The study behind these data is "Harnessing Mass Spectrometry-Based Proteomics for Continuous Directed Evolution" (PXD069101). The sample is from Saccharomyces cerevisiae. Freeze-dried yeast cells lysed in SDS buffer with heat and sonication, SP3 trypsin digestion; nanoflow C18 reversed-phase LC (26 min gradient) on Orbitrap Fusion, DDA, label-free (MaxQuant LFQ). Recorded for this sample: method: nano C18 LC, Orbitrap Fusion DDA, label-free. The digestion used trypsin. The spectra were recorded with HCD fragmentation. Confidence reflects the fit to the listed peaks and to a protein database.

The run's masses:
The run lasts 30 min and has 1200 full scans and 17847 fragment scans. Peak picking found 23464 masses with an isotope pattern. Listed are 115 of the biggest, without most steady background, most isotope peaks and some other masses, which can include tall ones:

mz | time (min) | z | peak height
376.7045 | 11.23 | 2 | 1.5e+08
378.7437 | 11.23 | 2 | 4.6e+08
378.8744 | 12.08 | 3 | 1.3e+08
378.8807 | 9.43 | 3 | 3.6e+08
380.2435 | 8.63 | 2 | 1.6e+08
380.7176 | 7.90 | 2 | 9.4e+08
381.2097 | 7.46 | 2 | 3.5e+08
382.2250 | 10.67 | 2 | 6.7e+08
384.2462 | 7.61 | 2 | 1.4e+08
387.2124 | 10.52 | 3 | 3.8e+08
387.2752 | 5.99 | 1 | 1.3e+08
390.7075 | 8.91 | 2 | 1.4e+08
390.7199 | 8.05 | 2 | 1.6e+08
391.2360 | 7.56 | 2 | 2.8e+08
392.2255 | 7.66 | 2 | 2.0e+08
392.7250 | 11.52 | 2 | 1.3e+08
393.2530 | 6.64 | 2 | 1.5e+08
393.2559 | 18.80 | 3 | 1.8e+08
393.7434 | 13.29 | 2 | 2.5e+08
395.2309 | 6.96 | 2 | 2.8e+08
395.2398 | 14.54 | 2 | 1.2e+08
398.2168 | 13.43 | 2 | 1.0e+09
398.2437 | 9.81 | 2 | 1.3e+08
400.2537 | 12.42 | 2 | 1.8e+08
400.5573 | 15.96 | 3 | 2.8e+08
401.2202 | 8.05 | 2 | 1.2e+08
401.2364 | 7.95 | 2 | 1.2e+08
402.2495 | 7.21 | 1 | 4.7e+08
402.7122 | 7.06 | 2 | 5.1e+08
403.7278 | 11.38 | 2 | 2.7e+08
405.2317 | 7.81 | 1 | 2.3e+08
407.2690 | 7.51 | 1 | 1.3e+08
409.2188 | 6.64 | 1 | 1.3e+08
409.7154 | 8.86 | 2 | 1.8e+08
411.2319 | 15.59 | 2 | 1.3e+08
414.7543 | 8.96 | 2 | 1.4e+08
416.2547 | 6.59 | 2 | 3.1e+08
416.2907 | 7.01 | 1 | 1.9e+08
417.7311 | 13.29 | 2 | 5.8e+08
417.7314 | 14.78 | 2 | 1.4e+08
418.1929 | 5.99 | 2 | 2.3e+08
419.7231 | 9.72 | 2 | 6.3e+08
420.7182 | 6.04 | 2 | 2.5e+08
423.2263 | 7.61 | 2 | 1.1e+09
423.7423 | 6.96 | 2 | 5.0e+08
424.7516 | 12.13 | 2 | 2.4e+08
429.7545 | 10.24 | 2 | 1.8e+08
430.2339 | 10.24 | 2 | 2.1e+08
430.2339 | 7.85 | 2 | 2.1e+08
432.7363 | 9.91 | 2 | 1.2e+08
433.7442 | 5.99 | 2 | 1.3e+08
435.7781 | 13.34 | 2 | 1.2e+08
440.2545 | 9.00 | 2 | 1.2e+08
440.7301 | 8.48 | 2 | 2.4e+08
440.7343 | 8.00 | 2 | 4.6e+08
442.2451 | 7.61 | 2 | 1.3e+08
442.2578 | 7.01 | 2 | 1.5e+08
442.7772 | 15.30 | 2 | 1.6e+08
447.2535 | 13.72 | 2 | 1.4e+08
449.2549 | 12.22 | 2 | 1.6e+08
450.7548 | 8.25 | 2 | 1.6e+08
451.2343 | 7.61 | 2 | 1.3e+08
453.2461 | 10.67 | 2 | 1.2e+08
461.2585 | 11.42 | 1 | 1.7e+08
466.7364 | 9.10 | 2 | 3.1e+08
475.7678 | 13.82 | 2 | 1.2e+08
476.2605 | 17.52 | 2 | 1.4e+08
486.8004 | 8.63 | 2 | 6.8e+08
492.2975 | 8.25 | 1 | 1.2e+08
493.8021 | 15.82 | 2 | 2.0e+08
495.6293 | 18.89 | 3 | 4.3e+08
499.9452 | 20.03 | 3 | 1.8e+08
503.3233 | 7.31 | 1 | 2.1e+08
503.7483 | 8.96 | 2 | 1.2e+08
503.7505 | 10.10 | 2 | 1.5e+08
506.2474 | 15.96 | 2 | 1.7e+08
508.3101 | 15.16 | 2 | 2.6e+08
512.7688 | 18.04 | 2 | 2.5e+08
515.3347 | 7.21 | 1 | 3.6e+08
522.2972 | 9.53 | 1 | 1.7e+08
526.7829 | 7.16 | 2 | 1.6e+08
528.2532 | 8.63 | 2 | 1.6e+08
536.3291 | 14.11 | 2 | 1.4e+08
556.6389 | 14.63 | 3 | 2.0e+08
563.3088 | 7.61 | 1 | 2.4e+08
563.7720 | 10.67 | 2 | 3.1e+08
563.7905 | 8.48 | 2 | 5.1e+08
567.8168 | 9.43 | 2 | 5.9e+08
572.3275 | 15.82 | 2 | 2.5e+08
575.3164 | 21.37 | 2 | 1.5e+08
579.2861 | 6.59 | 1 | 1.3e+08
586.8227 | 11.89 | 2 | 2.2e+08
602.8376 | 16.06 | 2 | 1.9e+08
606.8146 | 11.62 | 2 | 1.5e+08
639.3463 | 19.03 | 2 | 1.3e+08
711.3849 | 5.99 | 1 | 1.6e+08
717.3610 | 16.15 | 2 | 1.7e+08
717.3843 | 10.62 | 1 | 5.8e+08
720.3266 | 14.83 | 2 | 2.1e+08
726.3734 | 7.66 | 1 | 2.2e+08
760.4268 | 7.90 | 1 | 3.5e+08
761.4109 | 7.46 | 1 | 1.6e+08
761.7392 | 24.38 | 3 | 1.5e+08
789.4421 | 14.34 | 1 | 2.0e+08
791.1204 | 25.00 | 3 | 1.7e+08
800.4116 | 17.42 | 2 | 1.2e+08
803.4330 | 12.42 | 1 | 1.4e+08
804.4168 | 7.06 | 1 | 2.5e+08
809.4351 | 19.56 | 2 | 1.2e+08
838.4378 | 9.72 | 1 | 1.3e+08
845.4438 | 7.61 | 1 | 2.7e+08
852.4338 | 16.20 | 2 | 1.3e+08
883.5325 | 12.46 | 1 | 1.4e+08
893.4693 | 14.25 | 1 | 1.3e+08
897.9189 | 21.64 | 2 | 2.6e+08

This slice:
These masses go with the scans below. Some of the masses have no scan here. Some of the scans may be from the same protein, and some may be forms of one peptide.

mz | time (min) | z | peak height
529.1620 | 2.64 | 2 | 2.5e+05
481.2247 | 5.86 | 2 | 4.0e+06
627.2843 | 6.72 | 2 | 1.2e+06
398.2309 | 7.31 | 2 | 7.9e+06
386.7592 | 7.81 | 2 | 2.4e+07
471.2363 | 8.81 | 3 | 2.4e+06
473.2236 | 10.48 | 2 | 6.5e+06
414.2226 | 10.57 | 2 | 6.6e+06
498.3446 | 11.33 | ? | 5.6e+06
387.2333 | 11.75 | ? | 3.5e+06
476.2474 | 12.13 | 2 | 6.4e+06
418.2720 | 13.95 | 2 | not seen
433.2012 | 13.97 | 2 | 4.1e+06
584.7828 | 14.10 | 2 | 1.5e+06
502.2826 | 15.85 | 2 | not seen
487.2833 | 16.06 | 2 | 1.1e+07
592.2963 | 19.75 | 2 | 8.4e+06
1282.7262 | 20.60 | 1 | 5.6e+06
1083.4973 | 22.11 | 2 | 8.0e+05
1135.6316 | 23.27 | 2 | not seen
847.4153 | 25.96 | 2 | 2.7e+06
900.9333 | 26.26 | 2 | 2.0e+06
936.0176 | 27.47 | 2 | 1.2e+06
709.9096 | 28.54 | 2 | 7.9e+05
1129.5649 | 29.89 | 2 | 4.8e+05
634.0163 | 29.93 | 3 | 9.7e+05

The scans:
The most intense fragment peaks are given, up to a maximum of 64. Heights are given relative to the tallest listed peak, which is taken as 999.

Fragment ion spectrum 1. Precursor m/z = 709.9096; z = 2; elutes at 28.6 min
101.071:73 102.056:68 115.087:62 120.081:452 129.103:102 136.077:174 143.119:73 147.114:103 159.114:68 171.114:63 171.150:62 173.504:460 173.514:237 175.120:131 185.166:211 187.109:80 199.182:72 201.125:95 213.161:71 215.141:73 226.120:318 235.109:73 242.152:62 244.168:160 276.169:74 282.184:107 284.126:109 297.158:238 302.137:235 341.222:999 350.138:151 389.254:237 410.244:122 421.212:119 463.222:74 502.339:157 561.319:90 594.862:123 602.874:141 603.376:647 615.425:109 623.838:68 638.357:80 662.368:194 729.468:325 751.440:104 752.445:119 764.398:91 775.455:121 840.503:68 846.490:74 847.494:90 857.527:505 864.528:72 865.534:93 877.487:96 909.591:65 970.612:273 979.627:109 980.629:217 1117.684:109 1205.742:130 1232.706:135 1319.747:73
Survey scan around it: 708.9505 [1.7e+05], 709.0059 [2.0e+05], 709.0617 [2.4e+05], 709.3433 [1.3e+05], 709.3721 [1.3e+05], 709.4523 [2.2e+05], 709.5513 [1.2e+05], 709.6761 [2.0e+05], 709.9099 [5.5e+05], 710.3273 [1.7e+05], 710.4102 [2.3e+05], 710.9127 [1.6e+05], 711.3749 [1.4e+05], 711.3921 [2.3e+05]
Fragment matches:
  101.071 imm(Q)
  120.081 imm(F)
  159.114 a2
  175.120 y1
  187.109 b2
  276.169 y2
  284.126 b3-18
  302.137 b3
  341.222 NLI internal
  350.138 SDF internal
  389.254 y3
  463.222 SDFL internal
  502.339 y4
  615.425 y5
  729.468 y6
  840.503 y7-17
  857.527 y7
  970.612 y8
  1117.684 y9
  1232.706 y10
  1319.747 y11
Peptide: VSDFLQNLILTR
Confidence in the match: almost certain

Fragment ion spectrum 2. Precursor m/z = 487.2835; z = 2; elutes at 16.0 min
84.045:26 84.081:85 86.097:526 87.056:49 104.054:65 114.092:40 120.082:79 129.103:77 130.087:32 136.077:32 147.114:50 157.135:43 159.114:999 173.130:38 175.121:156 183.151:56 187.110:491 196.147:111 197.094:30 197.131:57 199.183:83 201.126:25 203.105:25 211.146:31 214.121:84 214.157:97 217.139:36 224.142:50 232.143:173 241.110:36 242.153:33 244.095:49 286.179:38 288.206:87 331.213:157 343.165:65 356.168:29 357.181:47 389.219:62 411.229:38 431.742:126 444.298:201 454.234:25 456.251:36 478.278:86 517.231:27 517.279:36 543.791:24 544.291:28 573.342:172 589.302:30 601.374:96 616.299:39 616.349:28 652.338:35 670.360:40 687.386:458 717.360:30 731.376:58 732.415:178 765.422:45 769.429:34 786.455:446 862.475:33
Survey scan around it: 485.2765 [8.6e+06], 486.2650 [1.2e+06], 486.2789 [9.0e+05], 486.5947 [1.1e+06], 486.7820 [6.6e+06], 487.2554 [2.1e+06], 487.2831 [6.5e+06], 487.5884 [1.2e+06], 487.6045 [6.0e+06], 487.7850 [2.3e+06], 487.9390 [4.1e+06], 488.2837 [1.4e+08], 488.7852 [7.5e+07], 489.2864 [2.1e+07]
Fragment matches:
  84.045 imm(Q-17)
  86.097 imm(L/I)
  104.054 imm(M)
  175.121 y1
  214.157 a2
  224.142 b2-18
  242.153 b2
  356.168 b3-17
  389.219 y3
  478.278 precursor-18^2
  601.374 y5
  732.415 y6
Peptide: QIMIVVDR
Confidence in the match: more likely than not
Further peaks fit a co-eluting peptide: SKDDAVIDVNDLR, 3+, precursor 487.26. Ions: y2 288.206, b5 517.231, y4 517.279, b6 616.299, y5 616.349, y6 731.376

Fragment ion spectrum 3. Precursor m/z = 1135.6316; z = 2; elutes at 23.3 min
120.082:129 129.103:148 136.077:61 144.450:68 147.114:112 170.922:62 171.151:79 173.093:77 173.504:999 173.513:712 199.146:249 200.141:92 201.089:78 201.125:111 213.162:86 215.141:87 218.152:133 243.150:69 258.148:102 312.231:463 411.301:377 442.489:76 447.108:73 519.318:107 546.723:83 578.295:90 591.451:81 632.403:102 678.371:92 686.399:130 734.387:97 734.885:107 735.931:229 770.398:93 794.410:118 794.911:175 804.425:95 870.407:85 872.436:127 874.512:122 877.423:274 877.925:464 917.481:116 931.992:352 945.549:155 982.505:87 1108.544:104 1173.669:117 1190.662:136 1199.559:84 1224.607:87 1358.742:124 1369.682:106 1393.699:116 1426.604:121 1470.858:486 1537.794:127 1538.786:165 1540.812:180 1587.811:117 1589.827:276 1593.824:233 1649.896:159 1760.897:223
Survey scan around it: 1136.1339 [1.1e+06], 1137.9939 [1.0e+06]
Fragment matches:
  129.103 y1-18
  147.114 y1
  171.151 a2
  199.146 b2
  200.141 y2-18
  201.125 y2-17
  218.152 y2
  312.231 b3
  411.301 b4
  519.318 y5
  632.403 y6
  872.436 y18-17^2
  874.512 y8
  945.549 y9
  1173.669 y11
  1358.742 y13
  1589.827 y16
  1760.897 y18
Peptide: VVIVVGNGSSGQDIANQLTTVAK
Confidence in the match: almost certain

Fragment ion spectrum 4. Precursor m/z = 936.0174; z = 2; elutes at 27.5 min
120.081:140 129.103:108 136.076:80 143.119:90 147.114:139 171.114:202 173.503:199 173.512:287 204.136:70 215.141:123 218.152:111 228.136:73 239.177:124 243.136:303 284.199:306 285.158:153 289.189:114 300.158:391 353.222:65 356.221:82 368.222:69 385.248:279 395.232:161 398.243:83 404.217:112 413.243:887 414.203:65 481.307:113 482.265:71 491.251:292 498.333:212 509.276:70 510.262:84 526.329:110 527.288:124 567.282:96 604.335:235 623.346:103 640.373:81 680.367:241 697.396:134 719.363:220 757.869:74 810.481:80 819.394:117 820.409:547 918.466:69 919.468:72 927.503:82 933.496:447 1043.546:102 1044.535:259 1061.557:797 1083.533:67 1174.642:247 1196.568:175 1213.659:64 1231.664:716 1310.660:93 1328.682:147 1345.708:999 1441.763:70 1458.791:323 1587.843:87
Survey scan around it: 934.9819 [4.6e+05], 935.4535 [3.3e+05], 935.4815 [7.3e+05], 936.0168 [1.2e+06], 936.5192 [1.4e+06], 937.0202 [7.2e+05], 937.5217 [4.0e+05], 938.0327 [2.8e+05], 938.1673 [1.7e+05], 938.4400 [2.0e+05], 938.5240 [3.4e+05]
Fragment matches:
  129.103 y1-18
  143.119 a2
  147.114 y1
  171.114 b2
  215.141 LT internal
  218.152 y2
  228.136 IN internal
  243.136 LE internal
  284.199 b3
  285.158 ING internal
  289.189 y3
  300.158 GLE internal
  356.221 LEI internal
  385.248 a4
  395.232 b4-18
  398.243 INGI internal
  404.217 y4
  413.243 b4
  414.203 EING internal
  491.251 y5
  498.333 a5
  526.329 b5
  604.335 y6
  623.346 b6-17
  640.373 b6
  680.367 b7-17
  697.396 b7
  719.363 y7
  810.481 b8
  820.409 y8
  927.503 precursor-17^2
  933.496 y9
  1043.546 y10-18
  1044.535 y10-17
  1061.557 y10
  1174.642 y11
  1213.659 y12-18
  1231.664 y12
  1328.682 y13-17
  1345.708 y13
  1441.763 y14-17
  1458.791 y14
  1587.843 y15
Peptide: LGLEINGIQLTDLSDAAK
Confidence in the match: almost certain

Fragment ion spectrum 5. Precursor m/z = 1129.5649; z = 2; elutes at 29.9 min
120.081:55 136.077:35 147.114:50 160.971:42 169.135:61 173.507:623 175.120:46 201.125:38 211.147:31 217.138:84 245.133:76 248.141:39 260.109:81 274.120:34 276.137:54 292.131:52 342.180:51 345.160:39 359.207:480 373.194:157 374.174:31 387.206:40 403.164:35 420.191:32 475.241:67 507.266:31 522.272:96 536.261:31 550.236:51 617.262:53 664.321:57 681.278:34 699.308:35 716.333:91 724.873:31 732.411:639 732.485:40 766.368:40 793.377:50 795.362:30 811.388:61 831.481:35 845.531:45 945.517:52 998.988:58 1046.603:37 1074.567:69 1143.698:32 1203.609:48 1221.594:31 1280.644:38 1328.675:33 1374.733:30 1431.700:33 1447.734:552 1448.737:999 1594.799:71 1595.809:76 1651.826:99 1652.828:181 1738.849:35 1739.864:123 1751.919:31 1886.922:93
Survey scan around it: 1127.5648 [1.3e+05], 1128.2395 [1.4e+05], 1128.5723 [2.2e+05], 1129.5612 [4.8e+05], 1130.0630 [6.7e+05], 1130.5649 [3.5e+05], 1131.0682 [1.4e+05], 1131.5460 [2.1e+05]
Fragment matches:
  120.081 imm(F)
  136.077 imm(Y)
  175.120 y1
  211.147 PL internal
  217.138 a2
  245.133 b2
  248.141 QF-28 internal
  260.109 MQ internal
  274.120 FSG-18 internal
  276.137 QF internal
  292.131 FSG internal
  342.180 y3-17
  359.207 y3
  373.194 b3
  374.174 PFE internal
  420.191 QFSG internal
  522.272 y4
  617.262 PFEEN internal
  664.321 b6
  716.333 PFEENV internal
  732.411 y6
  793.377 b7-18
  811.388 b7
  831.481 y7
  945.517 y8
  998.988 y17-17^2
  1074.567 y9
  1203.609 y10
  1447.734 y12
  1594.799 y13
  1595.809 y13 13C
  1651.826 y14
  1652.828 y14 13C
  1738.849 y15
Peptide: LMQFSGFPFEENVPLYPSR
Confidence in the match: almost certain

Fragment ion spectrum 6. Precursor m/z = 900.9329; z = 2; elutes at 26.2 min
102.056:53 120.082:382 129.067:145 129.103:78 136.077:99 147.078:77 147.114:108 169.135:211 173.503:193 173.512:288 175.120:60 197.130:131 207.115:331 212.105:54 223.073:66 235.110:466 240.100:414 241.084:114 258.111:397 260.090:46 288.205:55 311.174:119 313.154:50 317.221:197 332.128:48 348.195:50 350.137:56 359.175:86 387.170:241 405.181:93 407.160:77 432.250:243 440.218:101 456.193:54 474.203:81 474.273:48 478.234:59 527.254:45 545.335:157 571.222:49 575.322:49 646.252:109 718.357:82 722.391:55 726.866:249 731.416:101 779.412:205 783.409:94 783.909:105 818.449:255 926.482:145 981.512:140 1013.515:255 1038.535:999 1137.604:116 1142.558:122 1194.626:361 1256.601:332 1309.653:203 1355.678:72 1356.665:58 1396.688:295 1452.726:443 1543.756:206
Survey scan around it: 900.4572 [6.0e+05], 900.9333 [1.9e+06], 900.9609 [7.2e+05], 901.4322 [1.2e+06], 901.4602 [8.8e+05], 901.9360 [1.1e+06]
Fragment matches:
  102.056 a1
  120.082 imm(F)
  129.103 y1-18
  136.077 imm(Y)
  147.114 y1
  207.115 FS-28 internal
  235.110 FS internal
  240.100 b2-18
  241.084 b2-17
  258.111 b2
  260.090 SDG internal
  317.221 y3
  332.128 FSD-18 internal
  350.137 FSD internal
  387.170 b3-18
  405.181 b3
  407.160 FSDG internal
  432.250 y4
  474.203 b4-18
  545.335 y5
  646.252 b6-18
  731.416 y6
  818.449 y7
  981.512 y8
  1038.535 y9
  1137.604 y10
  1194.626 y11
  1309.653 y12
  1396.688 y13
  1543.756 y14
Peptide: EQFSDGVGYSWIDGLK
Confidence in the match: almost certain

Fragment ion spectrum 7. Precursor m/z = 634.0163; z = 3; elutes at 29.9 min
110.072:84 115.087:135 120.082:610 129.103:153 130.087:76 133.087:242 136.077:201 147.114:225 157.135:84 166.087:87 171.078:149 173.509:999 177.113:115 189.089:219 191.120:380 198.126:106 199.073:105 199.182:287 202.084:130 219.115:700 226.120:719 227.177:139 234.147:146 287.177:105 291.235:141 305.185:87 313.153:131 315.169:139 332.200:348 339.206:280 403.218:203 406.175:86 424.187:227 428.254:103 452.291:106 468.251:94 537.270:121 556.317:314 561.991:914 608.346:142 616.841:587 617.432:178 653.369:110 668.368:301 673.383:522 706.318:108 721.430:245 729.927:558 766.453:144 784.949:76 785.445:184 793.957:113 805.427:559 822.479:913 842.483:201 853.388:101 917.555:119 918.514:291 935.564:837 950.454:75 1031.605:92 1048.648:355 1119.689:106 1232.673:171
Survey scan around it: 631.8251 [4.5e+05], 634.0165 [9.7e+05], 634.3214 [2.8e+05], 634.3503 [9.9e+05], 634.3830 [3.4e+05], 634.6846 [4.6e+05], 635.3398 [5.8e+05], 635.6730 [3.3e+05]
Fragment matches:
  110.072 imm(H)
  129.103 y1-18
  130.087 y1-17
  136.077 imm(Y)
  147.114 y1
  189.089 a2
  199.073 b2-18
  234.147 y2
  287.177 y3-18
  305.185 y3
  313.153 SPQ internal
  315.169 ISN internal
  339.206 PQL internal
  403.218 y7^2
  424.187 b4-18
  428.254 LISN internal
  452.291 PQLI internal
  468.251 y4
  537.270 b5-18
  561.991 y15^3
  616.841 b11^2
  653.369 PQLISN internal
  668.368 b6
  673.383 y12^2
  729.927 y13^2
  784.949 y14-18^2
  785.445 y14-17^2
  793.957 y14^2
  805.427 y7
  842.483 y15^2
  918.514 y8
  1031.605 y9
  1232.673 b11
Peptide: ESPQLISNIIHSLYASK
Confidence in the match: almost certain

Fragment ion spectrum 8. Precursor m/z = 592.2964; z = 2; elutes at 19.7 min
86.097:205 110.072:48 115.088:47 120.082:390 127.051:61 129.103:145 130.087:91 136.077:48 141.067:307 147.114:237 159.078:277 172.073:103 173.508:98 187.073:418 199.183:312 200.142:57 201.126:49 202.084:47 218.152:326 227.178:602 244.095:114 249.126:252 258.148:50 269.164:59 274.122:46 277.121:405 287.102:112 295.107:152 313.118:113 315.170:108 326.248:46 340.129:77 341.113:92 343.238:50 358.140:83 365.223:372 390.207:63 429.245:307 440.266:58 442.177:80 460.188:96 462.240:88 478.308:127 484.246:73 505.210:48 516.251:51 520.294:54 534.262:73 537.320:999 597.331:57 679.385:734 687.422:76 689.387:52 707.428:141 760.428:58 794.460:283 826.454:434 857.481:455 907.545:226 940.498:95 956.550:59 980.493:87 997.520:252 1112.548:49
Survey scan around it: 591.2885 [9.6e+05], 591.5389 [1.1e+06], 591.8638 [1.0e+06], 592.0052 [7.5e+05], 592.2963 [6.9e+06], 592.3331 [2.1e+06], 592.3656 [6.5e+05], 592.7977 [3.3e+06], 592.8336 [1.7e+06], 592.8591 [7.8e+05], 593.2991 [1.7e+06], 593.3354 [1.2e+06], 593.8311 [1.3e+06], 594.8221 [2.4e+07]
Fragment matches:
  86.097 imm(L/I)
  120.082 imm(F)
  129.103 y1-18
  130.087 y1-17
  147.114 y1
  159.078 a2
  172.073 GN internal
  187.073 b2
  200.142 y2-18
  201.126 y2-17
  202.084 SN internal
  218.152 y2
  244.095 b3
  287.102 DGN internal
  315.170 SNL internal
  340.129 b4-18
  341.113 b4-17
  358.140 b4
  365.223 y3
  462.240 y8-17^2
  478.308 y4
  505.210 b5
  679.385 y6
  826.454 y7
  940.498 y8
  980.493 y9-17
  997.520 y9
  1112.548 y10
Peptide: ADGNFSNLFAK
Confidence in the match: almost certain

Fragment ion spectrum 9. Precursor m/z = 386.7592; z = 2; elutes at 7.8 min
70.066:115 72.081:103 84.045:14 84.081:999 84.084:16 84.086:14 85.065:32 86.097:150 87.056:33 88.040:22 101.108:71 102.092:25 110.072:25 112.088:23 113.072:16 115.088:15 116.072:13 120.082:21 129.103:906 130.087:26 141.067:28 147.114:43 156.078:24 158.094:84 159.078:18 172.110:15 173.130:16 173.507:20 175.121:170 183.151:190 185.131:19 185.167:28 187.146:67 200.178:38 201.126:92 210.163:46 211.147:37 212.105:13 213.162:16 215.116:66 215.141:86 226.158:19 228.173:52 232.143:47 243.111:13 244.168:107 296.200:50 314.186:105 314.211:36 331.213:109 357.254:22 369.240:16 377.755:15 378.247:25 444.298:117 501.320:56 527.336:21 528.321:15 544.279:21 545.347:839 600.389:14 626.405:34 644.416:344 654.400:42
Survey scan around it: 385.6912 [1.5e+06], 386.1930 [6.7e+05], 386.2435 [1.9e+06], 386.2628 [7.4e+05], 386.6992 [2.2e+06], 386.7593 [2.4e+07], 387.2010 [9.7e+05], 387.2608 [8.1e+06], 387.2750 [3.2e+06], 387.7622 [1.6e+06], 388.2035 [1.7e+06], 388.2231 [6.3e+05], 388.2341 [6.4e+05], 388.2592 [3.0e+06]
Fragment matches:
  72.081 imm(V)
  84.081 imm(K-17)
  86.097 imm(L/I)
  101.108 a1
  112.088 imm(R-17)
  158.094 y1-17
  173.130 VT-28 internal
  175.121 y1
  185.167 IV-28 internal
  187.146 TI-28 internal
  200.178 a2
  201.126 VT internal
  210.163 b2-18
  211.147 b2-17
  213.162 IV internal
  215.116 y2-17
  215.141 TI internal
  228.173 b2
  232.143 y2
  296.200 VTI-18 internal
  314.186 y3-17
  314.211 VTI internal
  331.213 y3
  377.755 precursor-18^2
  378.247 precursor-17^2
  444.298 y4
  527.336 y5-18
  528.321 y5-17
  545.347 y5
  626.405 y6-18
  644.416 y6
Peptide: KVTIVGR
Confidence in the match: almost certain

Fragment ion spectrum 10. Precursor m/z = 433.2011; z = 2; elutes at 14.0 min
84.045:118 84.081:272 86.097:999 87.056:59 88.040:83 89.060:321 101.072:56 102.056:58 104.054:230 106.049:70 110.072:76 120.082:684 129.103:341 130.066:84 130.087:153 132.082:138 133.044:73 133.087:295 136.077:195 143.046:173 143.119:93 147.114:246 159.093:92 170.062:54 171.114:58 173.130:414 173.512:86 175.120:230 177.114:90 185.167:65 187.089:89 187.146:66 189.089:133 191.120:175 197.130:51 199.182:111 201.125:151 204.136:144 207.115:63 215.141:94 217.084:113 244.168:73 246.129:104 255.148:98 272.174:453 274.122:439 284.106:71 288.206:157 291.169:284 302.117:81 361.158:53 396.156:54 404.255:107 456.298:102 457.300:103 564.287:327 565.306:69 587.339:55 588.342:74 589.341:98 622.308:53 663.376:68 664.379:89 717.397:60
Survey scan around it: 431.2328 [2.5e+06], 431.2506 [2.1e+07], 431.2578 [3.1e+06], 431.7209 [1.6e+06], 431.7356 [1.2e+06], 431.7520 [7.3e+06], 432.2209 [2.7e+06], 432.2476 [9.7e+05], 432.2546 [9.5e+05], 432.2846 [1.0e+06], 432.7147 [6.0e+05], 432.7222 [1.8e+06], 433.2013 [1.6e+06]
Fragment matches:
  84.081 imm(K-17)
  86.097 imm(L/I)
  88.040 a1
  129.103 y1-18
  130.087 y1-17
  133.044 imm(C(cam))
  147.114 y1
  159.093 imm(W)
  204.136 y2
  274.122 a2
  284.106 b2-18
  291.169 y3
  302.117 b2
  361.158 C[Carbamidomethyl]LS internal
  404.255 y4
  564.287 y5
Peptide: DWC[Carbamidomethyl]LSGK
Confidence in the match: almost certain

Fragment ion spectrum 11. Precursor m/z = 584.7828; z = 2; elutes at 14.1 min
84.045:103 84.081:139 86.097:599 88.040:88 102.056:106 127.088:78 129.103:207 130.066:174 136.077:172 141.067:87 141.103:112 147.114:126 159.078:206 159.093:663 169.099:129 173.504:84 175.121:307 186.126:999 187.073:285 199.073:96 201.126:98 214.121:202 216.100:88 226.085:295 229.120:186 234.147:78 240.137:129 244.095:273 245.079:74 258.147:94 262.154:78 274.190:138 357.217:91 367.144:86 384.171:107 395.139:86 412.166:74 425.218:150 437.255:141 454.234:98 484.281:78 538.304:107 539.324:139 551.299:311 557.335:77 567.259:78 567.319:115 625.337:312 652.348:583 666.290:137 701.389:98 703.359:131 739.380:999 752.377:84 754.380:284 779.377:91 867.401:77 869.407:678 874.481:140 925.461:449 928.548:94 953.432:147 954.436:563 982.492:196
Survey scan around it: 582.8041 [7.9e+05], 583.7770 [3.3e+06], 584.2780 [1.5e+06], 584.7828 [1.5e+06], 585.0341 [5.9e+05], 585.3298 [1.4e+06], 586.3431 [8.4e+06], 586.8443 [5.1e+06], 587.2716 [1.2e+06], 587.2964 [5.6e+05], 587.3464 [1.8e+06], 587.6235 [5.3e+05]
Fragment matches:
  84.045 imm(E-18)
  86.097 imm(L/I)
  88.040 imm(D)
  102.056 imm(E)
  136.077 imm(Y)
  159.078 a2
  175.121 y1
  187.073 b2
  262.154 y2
  425.218 y3
  538.304 y4
  625.337 y5
  754.380 y6
  869.407 y7
  982.492 y8
Peptide: GEIDESLYSR
Confidence in the match: almost certain

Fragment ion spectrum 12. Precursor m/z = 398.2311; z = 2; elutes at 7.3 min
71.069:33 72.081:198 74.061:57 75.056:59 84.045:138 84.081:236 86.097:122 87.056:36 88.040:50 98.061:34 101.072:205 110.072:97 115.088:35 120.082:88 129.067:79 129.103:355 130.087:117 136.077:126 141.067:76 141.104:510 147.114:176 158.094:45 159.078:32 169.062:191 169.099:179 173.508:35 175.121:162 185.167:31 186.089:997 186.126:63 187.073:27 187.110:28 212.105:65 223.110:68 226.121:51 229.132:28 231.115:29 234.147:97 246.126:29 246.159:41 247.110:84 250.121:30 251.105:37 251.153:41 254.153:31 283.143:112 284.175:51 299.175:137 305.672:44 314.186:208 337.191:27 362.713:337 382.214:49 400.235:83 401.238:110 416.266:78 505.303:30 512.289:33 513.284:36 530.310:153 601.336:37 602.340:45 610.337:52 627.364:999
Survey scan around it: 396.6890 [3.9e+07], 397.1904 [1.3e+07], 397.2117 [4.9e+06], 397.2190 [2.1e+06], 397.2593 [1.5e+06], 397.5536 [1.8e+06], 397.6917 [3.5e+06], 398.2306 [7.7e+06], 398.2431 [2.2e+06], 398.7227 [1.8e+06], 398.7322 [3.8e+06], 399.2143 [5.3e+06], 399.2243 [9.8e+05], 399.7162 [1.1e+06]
Fragment matches:
  72.081 imm(V)
  87.056 imm(N)
  141.104 a2
  158.094 y1-17
  169.099 b2
  175.121 y1
  229.132 y2-17
  246.159 y2
  283.143 PNA internal
  305.672 y6-17^2
  314.186 y6^2
  362.713 y7^2
  382.214 PNAV internal
  416.266 y4
  513.284 y5-17
  530.310 y5
  610.337 y6-17
  627.364 y6
Peptide: APPNAVAR
Confidence in the match: almost certain

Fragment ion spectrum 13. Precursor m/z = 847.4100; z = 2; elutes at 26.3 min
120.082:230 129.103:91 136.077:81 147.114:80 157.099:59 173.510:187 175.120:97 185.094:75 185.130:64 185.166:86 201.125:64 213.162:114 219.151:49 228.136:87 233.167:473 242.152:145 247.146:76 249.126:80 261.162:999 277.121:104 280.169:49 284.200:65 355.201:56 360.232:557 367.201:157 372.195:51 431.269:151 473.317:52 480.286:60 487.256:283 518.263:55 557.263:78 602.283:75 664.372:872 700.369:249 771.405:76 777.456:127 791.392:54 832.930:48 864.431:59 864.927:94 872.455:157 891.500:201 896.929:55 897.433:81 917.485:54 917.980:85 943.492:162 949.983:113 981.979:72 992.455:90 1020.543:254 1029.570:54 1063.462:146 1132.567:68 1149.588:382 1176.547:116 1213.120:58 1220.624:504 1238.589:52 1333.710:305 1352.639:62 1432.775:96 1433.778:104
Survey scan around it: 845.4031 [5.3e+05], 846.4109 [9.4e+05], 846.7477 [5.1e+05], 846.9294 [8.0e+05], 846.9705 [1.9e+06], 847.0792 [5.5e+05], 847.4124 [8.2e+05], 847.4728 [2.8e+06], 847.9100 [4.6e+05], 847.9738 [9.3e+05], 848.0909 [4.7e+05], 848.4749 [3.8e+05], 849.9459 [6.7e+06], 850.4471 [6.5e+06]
Fragment matches:
  120.082 imm(F)
  129.103 y1-18
  147.114 y1
  249.126 a2
  277.121 b2
  372.195 b3-18
  487.256 y4
  518.263 b4
  602.283 y5
  1063.462 y9
  1176.547 y10
Peptide: EFLQLCMNIDPNEK
Confidence in the match: more likely than not

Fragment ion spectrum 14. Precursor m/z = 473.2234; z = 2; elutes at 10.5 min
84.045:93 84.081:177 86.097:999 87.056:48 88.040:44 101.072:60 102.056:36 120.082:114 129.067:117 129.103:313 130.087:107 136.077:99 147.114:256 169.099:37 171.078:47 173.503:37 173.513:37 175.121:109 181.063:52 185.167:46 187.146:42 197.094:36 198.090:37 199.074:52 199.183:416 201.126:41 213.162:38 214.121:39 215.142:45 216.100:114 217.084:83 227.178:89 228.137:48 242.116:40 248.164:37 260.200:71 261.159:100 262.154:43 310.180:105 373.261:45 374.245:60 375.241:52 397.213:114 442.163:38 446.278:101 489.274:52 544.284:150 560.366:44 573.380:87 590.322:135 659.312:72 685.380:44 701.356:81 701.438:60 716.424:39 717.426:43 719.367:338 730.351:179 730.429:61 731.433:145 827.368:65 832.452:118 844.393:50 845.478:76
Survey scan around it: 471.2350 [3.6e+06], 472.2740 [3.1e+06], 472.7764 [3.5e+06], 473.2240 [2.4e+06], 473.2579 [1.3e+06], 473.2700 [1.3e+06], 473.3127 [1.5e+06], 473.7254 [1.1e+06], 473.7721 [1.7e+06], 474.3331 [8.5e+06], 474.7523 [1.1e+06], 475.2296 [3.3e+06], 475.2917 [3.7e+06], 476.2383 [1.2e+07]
Fragment matches:
  84.081 imm(K-17)
  87.056 imm(N)
  88.040 imm(D)
  120.082 imm(F)
  129.103 y1-18
  130.087 y1-17
  136.077 imm(Y)
  147.114 y1
  198.090 b2-18
  199.074 b2-17
  216.100 b2
  310.180 y2
  397.213 y3
  544.284 y4
  659.312 y5
  730.351 y6
  827.368 y7-17
  844.393 y7
Peptide: TNADFSYK
Confidence in the match: almost certain
Further peaks fit a co-eluting peptide: IIETDNLK, 2+, precursor 473.27. Ions: b2 227.178, y2 260.200, y3 374.245, y4 489.274, y5 590.322, y6 719.367, y7 832.452

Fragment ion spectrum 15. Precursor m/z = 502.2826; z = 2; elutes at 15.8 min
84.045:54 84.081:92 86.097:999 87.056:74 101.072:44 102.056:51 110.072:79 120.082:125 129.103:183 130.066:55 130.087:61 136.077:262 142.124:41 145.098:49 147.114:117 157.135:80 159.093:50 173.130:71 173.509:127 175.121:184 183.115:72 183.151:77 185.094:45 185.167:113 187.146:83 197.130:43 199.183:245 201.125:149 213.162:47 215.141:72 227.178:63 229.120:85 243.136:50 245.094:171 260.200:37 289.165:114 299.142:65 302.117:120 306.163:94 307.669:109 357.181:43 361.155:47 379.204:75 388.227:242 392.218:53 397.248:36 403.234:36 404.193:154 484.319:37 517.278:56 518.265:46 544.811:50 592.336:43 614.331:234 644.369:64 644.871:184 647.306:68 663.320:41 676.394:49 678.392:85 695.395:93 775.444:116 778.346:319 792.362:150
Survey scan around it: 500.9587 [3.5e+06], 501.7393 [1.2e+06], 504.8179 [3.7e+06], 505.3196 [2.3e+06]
Fragment matches:
  84.081 imm(K-17)
  86.097 imm(L/I)
  129.103 y1-18
  130.087 y1-17
  147.114 y1
  201.125 a2
  229.120 b2
  379.204 y3
  388.227 y7^2
  397.248 PSLV internal
  678.392 y6
  775.444 y7
Peptide: LDPSLVMTK
Confidence in the match: highly likely

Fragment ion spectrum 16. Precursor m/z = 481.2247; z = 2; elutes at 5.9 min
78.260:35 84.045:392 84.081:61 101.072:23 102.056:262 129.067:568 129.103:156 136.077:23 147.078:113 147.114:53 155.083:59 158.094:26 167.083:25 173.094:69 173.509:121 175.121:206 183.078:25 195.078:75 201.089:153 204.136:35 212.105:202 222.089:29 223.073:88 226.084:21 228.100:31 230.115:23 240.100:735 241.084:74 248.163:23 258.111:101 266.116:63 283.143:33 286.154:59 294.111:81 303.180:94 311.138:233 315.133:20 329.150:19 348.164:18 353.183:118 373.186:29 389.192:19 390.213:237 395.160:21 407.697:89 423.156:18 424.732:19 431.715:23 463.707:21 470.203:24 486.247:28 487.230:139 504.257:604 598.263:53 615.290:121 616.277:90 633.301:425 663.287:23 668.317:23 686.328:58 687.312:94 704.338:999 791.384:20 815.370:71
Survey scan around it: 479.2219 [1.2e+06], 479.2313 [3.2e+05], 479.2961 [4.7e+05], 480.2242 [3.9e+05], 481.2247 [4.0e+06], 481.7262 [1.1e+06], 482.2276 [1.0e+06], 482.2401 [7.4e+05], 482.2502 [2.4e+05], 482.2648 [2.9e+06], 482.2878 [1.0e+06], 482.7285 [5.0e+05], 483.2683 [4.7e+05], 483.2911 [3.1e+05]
Fragment matches:
  84.045 imm(E-18)
  101.072 imm(Q)
  102.056 a1
  158.094 y1-17
  173.094 AE-28 internal
  175.121 y1
  183.078 AE-18 internal
  201.089 AE internal
  230.115 a2
  240.100 b2-18
  241.084 b2-17
  258.111 b2
  286.154 y2-17
  303.180 y2
  311.138 b3-18
  315.133 AEN internal
  329.150 b3
  373.186 y3-17
  390.213 y3
  407.697 y7-18^2
  486.247 y4-18
  487.230 y4-17
  504.257 y4
  615.290 y5-18
  616.277 y5-17
  633.301 y5
  686.328 y6-18
  687.312 y6-17
  704.338 y6
  815.370 y7-17
Peptide: EQAENSQR
Confidence in the match: almost certain

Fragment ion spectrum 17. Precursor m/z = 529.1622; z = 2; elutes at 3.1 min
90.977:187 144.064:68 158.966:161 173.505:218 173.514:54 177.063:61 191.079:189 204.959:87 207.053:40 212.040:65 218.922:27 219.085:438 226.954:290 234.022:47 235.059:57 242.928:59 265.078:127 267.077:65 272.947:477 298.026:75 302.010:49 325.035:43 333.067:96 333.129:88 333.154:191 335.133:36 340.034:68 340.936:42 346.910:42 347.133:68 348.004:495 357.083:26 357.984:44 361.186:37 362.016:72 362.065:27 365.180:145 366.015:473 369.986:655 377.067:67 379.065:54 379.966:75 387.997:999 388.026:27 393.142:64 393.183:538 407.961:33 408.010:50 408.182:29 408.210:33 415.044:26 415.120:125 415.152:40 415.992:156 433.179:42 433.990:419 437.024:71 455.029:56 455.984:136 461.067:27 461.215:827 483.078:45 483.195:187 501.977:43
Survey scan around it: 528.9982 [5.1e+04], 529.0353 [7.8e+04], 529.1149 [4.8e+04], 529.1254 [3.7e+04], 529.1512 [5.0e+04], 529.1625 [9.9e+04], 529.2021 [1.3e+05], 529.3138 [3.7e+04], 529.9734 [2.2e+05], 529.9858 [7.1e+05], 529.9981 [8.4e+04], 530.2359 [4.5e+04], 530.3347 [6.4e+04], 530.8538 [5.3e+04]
Fragment matches: none
Peptide: no peptide assigned

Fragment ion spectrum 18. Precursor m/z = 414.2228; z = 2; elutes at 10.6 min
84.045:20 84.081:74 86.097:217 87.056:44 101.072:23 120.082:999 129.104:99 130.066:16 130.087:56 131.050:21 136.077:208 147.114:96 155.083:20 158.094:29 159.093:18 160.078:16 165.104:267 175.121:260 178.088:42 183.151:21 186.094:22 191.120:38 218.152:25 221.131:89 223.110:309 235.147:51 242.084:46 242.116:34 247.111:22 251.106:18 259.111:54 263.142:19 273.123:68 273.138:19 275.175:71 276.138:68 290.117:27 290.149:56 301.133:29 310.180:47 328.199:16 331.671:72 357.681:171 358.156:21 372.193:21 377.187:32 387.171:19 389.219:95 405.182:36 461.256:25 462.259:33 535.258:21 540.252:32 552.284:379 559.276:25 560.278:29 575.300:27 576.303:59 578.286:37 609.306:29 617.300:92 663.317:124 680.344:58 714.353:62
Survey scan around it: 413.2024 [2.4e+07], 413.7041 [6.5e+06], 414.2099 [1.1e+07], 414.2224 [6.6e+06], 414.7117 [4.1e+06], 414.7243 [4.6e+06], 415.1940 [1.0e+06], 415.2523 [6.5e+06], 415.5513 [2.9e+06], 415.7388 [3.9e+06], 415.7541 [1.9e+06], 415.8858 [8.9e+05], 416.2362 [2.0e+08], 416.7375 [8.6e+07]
Fragment matches:
  84.081 imm(K-17)
  86.097 imm(L/I)
  129.104 y1-18
  130.087 y1-17
  136.077 imm(Y)
  147.114 y1
  183.151 a2
  242.116 PGS internal
  310.180 y2
  357.681 y6^2
  405.182 PGSY internal
  560.278 y4
  617.300 y5
  663.317 b6-18
  714.353 y6
Peptide: LPGSYYK
Confidence in the match: almost certain

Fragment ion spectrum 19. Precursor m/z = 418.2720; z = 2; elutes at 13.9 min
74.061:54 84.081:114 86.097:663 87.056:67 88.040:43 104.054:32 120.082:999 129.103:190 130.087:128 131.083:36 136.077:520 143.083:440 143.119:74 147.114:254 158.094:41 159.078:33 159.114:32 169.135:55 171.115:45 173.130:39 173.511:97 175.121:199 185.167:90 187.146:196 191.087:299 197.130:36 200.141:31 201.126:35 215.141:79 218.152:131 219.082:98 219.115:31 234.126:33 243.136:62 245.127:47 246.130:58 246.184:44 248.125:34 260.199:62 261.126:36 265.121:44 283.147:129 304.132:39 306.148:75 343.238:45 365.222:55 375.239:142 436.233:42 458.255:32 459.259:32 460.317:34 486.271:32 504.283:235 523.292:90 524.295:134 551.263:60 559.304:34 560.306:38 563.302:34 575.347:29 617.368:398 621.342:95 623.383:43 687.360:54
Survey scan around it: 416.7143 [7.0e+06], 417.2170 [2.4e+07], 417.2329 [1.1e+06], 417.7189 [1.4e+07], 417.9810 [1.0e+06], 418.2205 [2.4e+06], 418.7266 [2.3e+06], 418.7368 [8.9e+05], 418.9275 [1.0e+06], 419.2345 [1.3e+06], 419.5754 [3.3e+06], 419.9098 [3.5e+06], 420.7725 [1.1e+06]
Fragment matches: none
Peptide: unknown

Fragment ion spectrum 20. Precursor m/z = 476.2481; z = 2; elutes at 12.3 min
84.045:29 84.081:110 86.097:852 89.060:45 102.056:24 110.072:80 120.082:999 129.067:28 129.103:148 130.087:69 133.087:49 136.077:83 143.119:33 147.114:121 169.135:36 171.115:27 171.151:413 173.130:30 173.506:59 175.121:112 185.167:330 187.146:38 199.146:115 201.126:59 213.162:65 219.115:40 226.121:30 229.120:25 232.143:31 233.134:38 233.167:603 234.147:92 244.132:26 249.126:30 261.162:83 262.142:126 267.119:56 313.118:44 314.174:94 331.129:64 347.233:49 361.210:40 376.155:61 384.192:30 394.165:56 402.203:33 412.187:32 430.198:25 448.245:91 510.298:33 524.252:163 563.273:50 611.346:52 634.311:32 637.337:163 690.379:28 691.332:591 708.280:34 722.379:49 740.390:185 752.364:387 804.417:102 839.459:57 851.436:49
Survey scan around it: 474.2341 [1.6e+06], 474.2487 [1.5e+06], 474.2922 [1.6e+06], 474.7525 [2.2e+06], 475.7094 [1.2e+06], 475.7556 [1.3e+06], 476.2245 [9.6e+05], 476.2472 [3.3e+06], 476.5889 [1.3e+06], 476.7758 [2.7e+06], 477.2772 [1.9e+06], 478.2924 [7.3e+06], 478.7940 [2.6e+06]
Fragment matches:
  84.081 imm(K-17)
  86.097 imm(L/I)
  120.082 imm(F)
  129.067 GA internal
  129.103 y1-18
  130.087 y1-17
  143.119 LG-28 internal
  147.114 y1
  171.115 LG internal
  233.167 a2
  244.132 y2-18
  261.162 b2
  262.142 y2
  331.129 GADS internal
  361.210 y3
  448.245 y4
  563.273 y5
  634.311 y6
  691.332 y7
  804.417 y8
Peptide: FLGADSVDK
Confidence in the match: almost certain
Further peaks fit a co-eluting peptide: LVETYISK, 2+, precursor 476.78. Ions: b2 213.162, y2 234.147, y3 347.233, y4 510.298, y5 611.346, y6 740.390, y7 839.459

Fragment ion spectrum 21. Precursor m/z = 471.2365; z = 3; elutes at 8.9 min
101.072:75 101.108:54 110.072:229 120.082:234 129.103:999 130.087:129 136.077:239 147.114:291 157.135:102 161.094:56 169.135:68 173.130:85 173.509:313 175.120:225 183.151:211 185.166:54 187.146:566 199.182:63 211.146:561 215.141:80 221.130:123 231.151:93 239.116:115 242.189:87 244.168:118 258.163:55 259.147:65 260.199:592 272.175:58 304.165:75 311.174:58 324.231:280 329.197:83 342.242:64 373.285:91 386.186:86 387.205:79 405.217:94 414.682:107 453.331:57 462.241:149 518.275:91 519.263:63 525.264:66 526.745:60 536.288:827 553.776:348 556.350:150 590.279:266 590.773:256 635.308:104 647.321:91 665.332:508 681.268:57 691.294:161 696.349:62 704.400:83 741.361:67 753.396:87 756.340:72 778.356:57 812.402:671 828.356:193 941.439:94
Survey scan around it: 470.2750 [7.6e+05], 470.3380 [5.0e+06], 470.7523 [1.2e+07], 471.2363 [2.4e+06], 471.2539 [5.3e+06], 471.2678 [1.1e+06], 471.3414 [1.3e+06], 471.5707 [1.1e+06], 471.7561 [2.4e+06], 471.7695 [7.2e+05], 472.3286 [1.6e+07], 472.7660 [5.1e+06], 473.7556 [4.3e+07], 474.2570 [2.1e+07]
Fragment matches:
  101.072 imm(Q)
  110.072 imm(H)
  175.120 y1
  187.146 a2
  215.141 b2
  304.165 y2
  414.682 y6^2
  526.745 y8-17^2
  590.279 y9-18^2
  590.773 y9-17^2
  691.294 y5
  828.356 y6
  941.439 y7
Peptide: TIQQIHEEEER
Confidence in the match: almost certain

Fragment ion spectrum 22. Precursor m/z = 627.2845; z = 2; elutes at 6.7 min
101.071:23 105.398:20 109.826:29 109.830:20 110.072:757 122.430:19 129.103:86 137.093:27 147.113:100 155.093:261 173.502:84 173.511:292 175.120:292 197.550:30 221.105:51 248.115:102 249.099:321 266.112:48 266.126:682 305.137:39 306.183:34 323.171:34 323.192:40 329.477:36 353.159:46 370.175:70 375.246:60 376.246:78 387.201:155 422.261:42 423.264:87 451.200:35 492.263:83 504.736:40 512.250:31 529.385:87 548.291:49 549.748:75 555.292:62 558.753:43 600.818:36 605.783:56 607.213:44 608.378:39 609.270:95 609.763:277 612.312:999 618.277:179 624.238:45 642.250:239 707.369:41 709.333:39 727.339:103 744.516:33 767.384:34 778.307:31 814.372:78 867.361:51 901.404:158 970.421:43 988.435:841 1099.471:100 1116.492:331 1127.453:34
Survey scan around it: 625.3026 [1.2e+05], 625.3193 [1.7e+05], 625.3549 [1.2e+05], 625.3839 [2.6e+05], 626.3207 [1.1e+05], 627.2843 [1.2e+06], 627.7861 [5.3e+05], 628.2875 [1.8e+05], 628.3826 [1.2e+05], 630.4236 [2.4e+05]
Fragment matches: none
Peptide: unassigned

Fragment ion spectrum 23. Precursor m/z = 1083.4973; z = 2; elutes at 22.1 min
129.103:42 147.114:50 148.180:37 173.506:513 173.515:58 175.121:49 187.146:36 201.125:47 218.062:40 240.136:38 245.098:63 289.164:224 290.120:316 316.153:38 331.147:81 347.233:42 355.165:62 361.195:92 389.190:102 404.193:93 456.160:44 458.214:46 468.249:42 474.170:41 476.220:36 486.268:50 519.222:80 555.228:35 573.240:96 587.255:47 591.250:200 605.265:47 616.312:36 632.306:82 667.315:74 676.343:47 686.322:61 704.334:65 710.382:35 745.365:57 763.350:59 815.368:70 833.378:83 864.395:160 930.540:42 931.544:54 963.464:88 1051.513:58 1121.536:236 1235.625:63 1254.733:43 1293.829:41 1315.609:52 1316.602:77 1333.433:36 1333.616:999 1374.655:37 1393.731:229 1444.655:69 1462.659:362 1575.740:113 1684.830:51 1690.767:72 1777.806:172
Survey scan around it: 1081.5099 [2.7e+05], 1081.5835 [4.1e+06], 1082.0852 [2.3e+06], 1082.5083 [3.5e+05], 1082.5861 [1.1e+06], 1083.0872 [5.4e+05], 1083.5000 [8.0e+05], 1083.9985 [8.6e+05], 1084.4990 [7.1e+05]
Fragment matches:
  175.121 y1
  201.125 TV internal
  289.164 y2
  290.120 b3
  316.153 SDI internal
  361.195 a4
  389.190 b4
  404.193 y3
  458.214 b5-18
  476.220 b5
  519.222 y4
  573.240 b6-18
  591.250 b6
  632.306 y5
  667.315 y12^2
  676.343 a7
  686.322 b7-18
  704.334 b7
  763.350 y6
  815.368 b8-18
  833.378 b8
  864.395 y7
  963.464 y8
  1121.536 y10
  1315.609 y12-18
  1316.602 y12-17
  1333.616 y12
  1444.655 y13-18
  1462.659 y13
  1575.740 y14
  1690.767 y15
  1777.806 y16
Peptide: TGMVSDIEPDGTVTMLDDNR
Confidence in the match: almost certain

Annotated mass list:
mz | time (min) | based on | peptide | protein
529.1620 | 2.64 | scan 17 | no label | -
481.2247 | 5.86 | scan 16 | EQAENSQR | JLP1
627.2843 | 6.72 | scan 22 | no label | -
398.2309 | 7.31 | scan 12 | APPNAVAR | YRA1
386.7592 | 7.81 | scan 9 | KVTIVGR | HOM6
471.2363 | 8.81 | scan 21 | TIQQIHEEEER | TIF4631
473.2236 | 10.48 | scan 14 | TNADFSYK | RFS1
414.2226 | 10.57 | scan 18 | LPGSYYK | TSL1 (or a close relative)
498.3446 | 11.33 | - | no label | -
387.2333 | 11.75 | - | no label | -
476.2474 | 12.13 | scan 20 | FLGADSVDK | TMT1
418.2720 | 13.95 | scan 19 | no label | -
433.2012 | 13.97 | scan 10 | DWC[Carbamidomethyl]LSGK | PDA1
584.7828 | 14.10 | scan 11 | GEIDESLYSR | UBA1
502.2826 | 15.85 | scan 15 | LDPSLVMTK | GDH2
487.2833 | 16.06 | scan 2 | QIMIVVDR (uncertain) | TSL1, if the peptide is right
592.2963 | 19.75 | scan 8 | ADGNFSNLFAK | JLP1
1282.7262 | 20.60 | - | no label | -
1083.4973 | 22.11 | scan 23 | TGMVSDIEPDGTVTMLDDNR | UBA1
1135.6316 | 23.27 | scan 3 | VVIVVGNGSSGQDIANQLTTVAK | FMO1
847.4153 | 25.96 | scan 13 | EFLQLCMNIDPNEK (uncertain) | ASN1, if the peptide is right
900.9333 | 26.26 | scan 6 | EQFSDGVGYSWIDGLK | ASN1
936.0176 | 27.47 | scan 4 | LGLEINGIQLTDLSDAAK | JLP1
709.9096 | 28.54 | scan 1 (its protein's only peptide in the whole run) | VSDFLQNLILTR | ATG40 (rests on one peptide)
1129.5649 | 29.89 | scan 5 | LMQFSGFPFEENVPLYPSR | FMO1
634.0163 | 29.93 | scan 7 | ESPQLISNIIHSLYASK | GDH2

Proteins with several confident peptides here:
- Scans 3 and 5: 2 peptides of Thiol-specific monooxygenase (FMO1, P38866). These scans cover residues 71-89 and 190-212 of its 432 residues.
- Scans 4, 8 and 16: 3 peptides of Alpha-ketoglutarate-dependent sulfonate dioxygenase (JLP1, Q12358). These scans cover residues 97-107, 122-139 and 276-283 of its 412 residues.
- Scans 7 and 15: 2 peptides of NAD-specific glutamate dehydrogenase (GDH2, P33327). These scans cover residues 81-97 and 543-551 of its 1092 residues.
- Scans 11 and 23: 2 peptides of Ubiquitin-activating enzyme E1 1 (UBA1, P22515). These scans cover residues 12-21 and 183-202 of its 1024 residues.